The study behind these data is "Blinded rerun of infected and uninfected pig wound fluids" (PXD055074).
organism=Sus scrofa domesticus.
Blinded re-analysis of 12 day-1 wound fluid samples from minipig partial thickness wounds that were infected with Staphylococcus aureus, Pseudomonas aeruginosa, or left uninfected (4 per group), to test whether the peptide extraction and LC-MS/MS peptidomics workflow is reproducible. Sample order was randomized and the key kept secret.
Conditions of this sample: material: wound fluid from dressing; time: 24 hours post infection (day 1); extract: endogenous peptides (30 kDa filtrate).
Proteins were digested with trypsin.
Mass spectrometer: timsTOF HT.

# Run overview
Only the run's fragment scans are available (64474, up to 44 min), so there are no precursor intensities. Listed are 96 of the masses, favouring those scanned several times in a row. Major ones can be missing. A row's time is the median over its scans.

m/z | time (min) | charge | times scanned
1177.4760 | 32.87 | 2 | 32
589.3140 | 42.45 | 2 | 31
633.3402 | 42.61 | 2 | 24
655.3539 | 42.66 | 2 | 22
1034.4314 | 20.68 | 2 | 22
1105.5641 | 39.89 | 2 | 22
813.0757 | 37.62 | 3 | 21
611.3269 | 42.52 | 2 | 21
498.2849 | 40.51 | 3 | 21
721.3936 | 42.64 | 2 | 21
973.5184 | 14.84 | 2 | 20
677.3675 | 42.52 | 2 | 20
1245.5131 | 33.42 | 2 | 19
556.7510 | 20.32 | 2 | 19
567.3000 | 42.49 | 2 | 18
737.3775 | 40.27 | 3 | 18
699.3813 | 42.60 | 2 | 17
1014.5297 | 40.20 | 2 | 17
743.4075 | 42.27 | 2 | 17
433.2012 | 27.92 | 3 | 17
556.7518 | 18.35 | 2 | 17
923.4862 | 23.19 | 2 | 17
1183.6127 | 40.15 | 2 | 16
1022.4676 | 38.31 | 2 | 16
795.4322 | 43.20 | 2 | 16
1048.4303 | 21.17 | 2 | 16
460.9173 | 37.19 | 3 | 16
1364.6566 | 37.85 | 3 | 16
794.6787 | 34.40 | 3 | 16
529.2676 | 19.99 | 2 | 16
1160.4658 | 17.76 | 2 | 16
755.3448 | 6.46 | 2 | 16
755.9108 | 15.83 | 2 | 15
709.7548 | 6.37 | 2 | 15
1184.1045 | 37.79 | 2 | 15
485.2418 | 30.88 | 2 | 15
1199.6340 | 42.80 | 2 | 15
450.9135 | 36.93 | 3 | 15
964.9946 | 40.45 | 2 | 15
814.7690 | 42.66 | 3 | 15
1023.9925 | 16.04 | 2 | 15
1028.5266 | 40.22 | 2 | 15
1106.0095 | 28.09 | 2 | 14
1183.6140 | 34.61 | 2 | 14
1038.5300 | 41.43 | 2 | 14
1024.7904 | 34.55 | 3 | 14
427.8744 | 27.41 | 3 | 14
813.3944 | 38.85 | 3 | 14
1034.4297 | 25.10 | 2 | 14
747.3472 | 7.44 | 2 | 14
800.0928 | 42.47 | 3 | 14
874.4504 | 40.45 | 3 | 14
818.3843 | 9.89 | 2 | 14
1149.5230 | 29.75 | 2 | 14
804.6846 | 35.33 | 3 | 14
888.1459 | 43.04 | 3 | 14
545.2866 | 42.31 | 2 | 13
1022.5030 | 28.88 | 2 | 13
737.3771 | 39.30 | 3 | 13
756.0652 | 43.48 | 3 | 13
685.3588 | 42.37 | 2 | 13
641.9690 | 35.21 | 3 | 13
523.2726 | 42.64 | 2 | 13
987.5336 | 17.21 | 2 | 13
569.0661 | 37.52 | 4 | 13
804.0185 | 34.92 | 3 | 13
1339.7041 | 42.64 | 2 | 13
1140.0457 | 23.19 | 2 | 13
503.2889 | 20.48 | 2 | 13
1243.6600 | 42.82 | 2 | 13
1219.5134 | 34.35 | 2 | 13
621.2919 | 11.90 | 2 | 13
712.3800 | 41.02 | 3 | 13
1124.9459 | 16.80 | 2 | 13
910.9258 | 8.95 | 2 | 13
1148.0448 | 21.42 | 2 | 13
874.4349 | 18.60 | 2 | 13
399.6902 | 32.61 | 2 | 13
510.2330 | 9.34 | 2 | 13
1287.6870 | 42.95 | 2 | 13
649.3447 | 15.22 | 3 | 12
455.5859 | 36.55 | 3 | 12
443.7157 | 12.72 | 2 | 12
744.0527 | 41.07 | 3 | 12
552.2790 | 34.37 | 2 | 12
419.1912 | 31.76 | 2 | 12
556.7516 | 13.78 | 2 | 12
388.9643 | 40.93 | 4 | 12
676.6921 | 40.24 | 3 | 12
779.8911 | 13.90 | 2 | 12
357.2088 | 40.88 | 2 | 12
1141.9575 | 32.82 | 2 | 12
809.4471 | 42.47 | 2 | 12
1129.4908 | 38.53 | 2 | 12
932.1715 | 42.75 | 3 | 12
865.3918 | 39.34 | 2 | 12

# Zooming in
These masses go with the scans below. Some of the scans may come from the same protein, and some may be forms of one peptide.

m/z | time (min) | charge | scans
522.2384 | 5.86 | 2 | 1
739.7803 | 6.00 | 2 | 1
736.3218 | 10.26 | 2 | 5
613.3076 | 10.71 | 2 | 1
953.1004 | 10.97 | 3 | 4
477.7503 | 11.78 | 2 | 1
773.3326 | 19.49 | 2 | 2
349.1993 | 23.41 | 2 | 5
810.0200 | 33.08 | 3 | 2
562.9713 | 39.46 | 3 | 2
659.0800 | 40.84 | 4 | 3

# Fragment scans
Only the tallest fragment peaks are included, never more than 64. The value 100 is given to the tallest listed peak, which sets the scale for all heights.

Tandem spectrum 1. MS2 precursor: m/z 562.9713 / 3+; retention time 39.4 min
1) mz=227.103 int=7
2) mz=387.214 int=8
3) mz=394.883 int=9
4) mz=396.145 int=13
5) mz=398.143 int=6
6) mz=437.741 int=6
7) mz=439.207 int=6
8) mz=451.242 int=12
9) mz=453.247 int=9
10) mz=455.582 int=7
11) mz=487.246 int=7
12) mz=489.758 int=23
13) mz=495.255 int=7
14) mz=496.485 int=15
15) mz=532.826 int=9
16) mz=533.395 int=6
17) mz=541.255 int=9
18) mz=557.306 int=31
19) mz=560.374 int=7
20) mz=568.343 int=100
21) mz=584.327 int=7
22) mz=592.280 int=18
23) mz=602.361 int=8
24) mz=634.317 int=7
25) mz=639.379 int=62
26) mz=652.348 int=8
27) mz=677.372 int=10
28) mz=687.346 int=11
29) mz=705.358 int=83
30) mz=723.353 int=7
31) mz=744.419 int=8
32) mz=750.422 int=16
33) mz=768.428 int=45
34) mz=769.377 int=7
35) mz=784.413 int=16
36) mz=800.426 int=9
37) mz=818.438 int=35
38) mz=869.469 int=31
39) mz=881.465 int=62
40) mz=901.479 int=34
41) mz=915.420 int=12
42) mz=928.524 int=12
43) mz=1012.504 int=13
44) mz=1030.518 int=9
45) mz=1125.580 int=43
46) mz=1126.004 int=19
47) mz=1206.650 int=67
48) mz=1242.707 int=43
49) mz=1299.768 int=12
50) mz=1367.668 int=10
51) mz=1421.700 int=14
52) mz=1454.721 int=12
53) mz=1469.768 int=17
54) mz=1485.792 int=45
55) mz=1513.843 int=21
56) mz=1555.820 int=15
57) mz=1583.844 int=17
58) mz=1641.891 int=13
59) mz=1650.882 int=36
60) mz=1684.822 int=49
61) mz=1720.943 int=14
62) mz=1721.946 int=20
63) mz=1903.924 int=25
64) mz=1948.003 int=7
First choice: EEHPVLLTEAPLNPK (0.99)
Peak labels: [(396.145, "b3+"), (451.242, "b8-H2O++"), (557.306, "parent-NH3+++"), (568.343, "y5+"), (592.280, "b5+"), (639.379, "y6+"), (687.346, "b6-H2O+"), (705.358, "b6+"), (750.422, "y7-H2O+"), (768.428, "y7+"), (800.426, "b7-H2O+"), (818.438, "b7+"), (869.469, "y8+"), (901.479, "b8-H2O+"), (1030.518, "b9-H2O+")]

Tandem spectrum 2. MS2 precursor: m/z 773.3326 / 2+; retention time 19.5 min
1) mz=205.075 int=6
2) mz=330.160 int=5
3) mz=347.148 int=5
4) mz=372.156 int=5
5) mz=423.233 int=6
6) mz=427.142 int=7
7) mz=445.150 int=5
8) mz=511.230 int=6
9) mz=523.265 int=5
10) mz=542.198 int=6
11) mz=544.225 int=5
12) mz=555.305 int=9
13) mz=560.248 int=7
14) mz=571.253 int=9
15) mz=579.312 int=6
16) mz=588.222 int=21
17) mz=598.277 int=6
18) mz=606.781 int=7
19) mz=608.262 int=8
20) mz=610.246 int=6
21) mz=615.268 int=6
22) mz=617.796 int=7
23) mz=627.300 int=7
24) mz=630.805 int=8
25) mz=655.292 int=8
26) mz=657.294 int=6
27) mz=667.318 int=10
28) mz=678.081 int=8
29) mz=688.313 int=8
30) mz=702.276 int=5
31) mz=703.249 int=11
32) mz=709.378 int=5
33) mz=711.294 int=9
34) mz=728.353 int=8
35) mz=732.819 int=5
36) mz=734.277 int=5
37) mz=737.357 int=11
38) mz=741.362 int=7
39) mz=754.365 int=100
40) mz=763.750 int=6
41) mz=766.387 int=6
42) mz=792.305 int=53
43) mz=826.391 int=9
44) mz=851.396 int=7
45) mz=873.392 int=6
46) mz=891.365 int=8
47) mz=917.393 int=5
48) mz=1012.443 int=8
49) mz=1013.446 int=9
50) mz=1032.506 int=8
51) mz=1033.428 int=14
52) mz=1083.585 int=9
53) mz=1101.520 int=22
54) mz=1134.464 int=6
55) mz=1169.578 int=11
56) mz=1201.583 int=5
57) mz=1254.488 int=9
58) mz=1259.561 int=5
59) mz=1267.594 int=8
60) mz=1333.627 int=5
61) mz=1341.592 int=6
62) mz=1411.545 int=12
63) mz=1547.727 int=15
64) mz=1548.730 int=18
First choice: GEEEPLVGSEDGAADA (0.35); else something else (0.65)
Peak labels: [(427.142, "b4-H2O+"), (445.150, "b4+"), (627.300, "a6+"), (655.292, "b6+"), (754.365, "b7+"), (792.305, "y9+"), (891.365, "y10+"), (1101.520, "y12+"), (1341.592, "b14+")]

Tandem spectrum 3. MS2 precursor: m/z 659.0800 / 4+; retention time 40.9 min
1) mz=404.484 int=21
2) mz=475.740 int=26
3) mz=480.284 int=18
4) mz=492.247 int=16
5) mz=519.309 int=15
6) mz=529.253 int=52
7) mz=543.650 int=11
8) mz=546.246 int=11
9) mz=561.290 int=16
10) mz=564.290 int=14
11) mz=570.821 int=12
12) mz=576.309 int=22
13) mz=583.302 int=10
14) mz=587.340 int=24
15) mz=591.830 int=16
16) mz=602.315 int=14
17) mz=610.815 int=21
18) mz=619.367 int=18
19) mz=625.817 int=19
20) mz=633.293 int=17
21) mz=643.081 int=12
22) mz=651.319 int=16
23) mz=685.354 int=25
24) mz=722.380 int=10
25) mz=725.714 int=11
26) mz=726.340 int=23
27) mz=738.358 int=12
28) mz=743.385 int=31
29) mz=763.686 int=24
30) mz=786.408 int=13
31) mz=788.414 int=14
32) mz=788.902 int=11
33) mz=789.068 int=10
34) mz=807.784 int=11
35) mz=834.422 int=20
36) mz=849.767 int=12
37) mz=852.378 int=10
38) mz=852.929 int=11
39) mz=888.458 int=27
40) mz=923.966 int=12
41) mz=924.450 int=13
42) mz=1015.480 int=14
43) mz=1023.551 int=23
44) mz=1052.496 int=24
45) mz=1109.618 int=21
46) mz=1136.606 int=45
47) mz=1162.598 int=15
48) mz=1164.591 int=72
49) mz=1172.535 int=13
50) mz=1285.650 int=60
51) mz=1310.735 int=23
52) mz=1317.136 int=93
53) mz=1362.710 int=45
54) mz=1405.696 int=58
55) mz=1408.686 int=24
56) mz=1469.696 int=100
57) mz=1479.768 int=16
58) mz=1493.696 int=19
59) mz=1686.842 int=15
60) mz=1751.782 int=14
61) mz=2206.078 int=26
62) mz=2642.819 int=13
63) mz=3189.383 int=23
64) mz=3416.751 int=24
First choice: unknown

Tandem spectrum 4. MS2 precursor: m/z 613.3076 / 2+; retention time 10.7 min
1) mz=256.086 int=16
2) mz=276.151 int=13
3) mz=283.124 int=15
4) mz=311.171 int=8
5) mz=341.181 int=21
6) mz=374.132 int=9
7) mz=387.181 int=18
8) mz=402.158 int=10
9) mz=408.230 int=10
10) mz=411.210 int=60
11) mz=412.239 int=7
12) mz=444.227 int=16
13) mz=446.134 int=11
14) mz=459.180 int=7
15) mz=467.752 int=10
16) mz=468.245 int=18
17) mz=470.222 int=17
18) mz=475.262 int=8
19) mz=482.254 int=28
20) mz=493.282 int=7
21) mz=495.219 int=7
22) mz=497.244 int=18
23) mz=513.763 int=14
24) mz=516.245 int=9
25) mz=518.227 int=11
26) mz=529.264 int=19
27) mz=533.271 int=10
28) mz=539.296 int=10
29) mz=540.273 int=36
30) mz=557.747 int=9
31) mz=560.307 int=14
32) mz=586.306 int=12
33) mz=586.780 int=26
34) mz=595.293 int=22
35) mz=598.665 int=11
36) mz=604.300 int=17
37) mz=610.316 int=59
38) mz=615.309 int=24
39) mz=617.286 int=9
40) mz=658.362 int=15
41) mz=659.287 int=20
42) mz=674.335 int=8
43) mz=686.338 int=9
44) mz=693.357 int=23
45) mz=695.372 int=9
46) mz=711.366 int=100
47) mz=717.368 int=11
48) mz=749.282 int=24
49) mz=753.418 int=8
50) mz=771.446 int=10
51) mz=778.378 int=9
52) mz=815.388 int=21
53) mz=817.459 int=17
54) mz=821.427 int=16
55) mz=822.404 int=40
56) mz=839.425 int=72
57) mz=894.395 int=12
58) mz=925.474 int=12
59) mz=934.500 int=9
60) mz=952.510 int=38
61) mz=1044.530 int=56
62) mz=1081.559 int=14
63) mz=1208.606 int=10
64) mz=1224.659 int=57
First choice: GSELQTQAKTY (0.99)
Peak labels: [(283.124, "y2+"), (387.181, "b4+"), (411.210, "y7-H2O++"), (467.752, "y8-H2O++"), (468.245, "y8-NH3++"), (482.254, "y4+"), (497.244, "b5-H2O+"), (513.763, "b10-H2O++"), (604.300, "parent-H2O++"), (610.316, "y5+"), (693.357, "y6-H2O+"), (711.366, "y6+"), (815.388, "b8+"), (821.427, "y7-H2O+"), (822.404, "y7-NH3+"), (839.425, "y7+"), (925.474, "b9-H2O+"), (934.500, "y8-H2O+"), (952.510, "y8+"), (1044.530, "b10+"), (1081.559, "y9+")]

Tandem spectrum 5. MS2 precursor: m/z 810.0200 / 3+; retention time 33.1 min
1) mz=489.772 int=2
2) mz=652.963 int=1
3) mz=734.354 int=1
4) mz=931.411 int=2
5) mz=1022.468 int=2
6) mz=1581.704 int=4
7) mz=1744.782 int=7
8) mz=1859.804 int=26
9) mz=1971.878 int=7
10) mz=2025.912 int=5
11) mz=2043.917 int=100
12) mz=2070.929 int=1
First choice: no reliable match

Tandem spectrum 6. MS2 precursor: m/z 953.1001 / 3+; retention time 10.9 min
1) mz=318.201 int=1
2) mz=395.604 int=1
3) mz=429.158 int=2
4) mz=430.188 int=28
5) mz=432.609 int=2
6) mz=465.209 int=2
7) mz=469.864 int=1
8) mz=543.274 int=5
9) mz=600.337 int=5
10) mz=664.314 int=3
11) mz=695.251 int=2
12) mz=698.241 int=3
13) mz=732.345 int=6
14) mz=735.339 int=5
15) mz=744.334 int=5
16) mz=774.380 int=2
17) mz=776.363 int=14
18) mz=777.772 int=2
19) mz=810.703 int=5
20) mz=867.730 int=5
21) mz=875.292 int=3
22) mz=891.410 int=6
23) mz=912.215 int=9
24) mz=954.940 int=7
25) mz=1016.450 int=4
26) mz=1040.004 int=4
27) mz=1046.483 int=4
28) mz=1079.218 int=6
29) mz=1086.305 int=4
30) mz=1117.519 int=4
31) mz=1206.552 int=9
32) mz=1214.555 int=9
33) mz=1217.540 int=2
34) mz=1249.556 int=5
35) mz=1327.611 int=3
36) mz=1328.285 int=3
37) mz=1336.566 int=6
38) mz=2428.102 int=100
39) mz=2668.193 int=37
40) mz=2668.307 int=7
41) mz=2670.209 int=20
First choice: not identified

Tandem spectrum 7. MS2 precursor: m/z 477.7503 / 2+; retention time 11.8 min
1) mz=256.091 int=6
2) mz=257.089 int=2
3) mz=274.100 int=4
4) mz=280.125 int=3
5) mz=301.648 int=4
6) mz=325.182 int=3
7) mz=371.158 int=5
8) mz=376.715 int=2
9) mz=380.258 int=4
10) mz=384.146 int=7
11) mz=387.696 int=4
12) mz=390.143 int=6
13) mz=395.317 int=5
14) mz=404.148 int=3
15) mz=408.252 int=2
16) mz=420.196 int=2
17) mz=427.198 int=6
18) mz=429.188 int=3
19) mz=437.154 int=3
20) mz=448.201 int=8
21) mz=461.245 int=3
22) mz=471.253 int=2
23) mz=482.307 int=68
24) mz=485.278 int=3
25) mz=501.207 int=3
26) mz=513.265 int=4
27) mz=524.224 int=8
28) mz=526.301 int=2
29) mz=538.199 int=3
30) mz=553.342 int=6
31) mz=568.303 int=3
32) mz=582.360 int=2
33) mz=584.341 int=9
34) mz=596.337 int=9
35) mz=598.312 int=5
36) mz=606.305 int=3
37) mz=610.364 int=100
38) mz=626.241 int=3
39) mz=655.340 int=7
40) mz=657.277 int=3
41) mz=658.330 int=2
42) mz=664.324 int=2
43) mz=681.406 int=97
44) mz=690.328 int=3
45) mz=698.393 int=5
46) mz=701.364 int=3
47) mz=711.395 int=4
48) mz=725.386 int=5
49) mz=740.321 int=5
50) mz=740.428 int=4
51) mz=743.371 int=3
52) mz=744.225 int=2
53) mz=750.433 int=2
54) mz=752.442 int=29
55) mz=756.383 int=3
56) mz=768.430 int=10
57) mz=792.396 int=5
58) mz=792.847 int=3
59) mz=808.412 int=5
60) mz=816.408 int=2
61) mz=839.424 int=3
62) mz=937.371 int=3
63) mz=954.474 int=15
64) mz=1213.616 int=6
First choice: DSAAGAPLPR (0.99)
Peak labels: [(256.091, "b3-H2O+"), (274.100, "b3+"), (384.146, "b5-H2O+"), (482.307, "y4+"), (553.342, "y5+"), (610.364, "y6+"), (681.406, "y7+"), (752.442, "y8+")]

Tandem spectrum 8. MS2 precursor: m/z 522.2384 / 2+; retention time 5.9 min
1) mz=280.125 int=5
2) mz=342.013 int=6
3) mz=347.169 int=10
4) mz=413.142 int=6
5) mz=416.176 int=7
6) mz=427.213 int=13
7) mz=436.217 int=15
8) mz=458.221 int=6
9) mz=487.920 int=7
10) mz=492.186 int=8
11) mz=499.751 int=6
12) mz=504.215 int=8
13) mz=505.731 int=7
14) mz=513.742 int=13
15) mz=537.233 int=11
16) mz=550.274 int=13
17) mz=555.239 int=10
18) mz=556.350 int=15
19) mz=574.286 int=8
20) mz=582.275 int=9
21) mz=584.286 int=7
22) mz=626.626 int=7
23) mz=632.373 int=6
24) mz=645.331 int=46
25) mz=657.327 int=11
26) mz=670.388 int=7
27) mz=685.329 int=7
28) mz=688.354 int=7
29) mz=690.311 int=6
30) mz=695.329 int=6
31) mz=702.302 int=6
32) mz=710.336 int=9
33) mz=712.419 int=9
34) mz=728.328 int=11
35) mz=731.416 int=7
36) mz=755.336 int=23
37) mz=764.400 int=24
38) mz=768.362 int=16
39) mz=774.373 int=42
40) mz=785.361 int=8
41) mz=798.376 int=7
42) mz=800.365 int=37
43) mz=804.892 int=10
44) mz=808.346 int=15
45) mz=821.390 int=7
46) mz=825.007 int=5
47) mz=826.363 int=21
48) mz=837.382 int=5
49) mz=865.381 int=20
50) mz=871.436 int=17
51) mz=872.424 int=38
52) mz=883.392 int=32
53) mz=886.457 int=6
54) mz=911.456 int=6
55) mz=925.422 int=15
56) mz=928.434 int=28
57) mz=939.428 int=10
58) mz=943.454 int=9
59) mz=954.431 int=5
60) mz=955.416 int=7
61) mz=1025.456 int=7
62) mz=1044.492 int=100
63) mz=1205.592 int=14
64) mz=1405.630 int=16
First choice: DGPEAREAGAA (0.99)
Peak labels: [(427.213, "y9-H2O++"), (436.217, "y9++"), (574.286, "y6+"), (645.331, "y7+"), (755.336, "b7+"), (774.373, "y8+"), (798.376, "a8+"), (808.346, "b8-H2O+"), (826.363, "b8+"), (865.381, "b9-H2O+"), (871.436, "y9+"), (883.392, "b9+"), (928.434, "y10+"), (954.431, "b10+")]

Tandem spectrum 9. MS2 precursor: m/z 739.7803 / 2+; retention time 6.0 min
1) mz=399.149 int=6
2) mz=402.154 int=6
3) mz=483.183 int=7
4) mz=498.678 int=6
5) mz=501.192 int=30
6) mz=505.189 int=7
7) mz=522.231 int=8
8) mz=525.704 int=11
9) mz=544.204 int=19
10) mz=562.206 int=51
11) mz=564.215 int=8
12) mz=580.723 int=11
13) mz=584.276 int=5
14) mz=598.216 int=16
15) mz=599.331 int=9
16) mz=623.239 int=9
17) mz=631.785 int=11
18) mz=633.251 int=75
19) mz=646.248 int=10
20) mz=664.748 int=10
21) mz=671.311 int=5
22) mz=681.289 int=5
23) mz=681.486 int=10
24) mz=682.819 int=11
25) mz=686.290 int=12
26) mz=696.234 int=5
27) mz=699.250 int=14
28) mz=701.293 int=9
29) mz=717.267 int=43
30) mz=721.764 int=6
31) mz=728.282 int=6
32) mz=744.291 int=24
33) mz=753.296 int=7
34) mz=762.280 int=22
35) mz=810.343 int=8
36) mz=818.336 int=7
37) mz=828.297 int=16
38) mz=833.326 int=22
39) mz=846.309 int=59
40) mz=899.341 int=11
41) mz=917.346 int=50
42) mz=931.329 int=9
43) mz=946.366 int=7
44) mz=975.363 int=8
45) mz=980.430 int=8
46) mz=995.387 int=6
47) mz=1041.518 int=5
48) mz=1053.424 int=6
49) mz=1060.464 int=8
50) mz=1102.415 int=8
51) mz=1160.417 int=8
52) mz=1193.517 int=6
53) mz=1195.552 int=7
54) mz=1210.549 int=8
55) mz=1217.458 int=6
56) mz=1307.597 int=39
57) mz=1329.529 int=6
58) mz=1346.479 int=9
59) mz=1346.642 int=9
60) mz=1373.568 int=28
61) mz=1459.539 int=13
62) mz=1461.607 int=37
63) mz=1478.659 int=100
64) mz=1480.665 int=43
First choice: DTQGDEAEAGEGGEN (0.99)
Peak labels: [(402.154, "b4+"), (505.189, "y5+"), (544.204, "y6-H2O+"), (562.206, "y6+"), (633.251, "y7+"), (699.250, "b7-H2O+"), (717.267, "b7+"), (744.291, "y8-H2O+"), (762.280, "y8+"), (828.297, "b8-H2O+"), (833.326, "y9+"), (846.309, "b8+"), (899.341, "b9-H2O+"), (917.346, "b9+"), (1160.417, "b12+"), (1217.458, "b13+"), (1346.479, "b14+")]

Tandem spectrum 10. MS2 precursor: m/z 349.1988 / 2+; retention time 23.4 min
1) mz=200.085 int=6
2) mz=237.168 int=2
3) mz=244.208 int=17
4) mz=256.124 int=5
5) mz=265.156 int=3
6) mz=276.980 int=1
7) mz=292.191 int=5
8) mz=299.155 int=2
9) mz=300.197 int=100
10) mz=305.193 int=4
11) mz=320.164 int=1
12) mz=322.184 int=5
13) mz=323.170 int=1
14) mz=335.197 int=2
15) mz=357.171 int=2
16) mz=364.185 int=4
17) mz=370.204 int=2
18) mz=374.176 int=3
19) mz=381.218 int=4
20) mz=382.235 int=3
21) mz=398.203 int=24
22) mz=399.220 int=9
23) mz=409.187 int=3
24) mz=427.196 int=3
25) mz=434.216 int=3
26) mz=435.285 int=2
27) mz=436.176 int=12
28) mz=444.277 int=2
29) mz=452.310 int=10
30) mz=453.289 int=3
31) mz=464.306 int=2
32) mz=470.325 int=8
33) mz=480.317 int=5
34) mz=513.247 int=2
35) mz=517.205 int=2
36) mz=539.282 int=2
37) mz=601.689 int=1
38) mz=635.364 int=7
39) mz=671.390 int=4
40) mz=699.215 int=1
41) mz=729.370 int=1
First choice: unidentified

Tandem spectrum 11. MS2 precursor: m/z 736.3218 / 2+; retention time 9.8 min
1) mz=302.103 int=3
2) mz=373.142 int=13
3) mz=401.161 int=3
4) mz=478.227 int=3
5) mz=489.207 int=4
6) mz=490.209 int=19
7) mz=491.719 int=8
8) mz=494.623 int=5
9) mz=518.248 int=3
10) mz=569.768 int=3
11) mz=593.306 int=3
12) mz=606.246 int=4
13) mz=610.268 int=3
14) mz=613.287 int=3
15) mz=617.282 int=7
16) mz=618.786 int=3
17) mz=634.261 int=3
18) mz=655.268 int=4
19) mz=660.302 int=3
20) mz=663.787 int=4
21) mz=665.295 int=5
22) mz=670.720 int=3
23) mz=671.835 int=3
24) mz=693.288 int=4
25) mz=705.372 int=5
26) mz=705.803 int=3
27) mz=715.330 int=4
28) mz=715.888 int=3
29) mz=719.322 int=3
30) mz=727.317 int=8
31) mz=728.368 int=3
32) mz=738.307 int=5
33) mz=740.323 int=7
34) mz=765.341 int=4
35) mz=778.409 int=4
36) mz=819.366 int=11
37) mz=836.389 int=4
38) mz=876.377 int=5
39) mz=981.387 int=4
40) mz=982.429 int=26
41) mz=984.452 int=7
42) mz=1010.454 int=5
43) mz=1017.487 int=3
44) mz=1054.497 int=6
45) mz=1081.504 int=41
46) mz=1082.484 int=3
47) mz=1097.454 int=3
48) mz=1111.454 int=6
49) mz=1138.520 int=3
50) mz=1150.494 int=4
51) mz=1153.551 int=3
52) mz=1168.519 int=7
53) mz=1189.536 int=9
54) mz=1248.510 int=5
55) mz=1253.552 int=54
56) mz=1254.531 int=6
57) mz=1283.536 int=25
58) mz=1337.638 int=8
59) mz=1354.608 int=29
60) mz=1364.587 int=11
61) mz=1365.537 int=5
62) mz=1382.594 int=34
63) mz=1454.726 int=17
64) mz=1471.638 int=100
First choice: VGM(+15.99)GQKDSYVGDEA (0.99)
Peak labels: [(373.142, "y4-H2O+"), (489.207, "b5+"), (490.209, "y5+"), (491.719, "b9++"), (569.768, "b11++"), (727.317, "parent-H2O++"), (740.323, "y7+"), (819.366, "b8+"), (982.429, "b9+"), (1081.504, "b10+"), (1138.520, "b11+"), (1150.494, "y11-H2O+"), (1168.519, "y11+"), (1253.552, "b12+"), (1364.587, "b13-H2O+"), (1382.594, "b13+"), (1471.638, "parent+")]

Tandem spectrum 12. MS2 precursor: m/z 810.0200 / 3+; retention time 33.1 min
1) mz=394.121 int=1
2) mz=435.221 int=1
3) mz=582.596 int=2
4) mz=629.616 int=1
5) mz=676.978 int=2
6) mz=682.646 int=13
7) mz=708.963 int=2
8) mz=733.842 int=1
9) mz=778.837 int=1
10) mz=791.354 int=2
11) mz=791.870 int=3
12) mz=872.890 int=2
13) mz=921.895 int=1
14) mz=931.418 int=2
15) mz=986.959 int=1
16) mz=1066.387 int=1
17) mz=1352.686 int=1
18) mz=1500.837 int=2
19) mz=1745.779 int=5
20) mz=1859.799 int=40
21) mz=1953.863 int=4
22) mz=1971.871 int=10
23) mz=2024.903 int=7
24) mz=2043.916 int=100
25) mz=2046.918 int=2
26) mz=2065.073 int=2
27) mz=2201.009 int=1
First choice: no confident match

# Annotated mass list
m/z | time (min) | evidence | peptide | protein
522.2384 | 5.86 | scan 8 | DGPEAREAGAA | Sialophorin (A0A8D1L0F1)
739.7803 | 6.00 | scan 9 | DTQGDEAEAGEGGEN | YWHAZ
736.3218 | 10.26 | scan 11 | VGM(+15.99)GQKDSYVGDEA | ACTB (or a close relative)
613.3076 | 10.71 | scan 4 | GSELQTQAKTY | APOA2
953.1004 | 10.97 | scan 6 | unassigned | -
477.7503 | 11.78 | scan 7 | DSAAGAPLPR | Na(+)/H(+) exchange regulatory cofactor NHE-RF1 (A0A480M1R3)
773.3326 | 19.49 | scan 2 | GEEEPLVGSEDGAADA (only a guess) | Sialophorin (A0A8D1L0F1), if the peptide is right
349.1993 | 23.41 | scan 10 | unassigned | -
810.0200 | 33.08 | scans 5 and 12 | unassigned | -
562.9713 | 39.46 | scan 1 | EEHPVLLTEAPLNPK | ACTB
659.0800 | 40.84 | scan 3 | unassigned | -

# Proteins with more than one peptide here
- Scans 1 and 11: 2 peptides of Actin, cytoplasmic 1 (ACTB, Q6QAQ1). These scans cover residues 45-58 and 99-113 of its 375 residues. 1 of the peptides could also come from a close relative.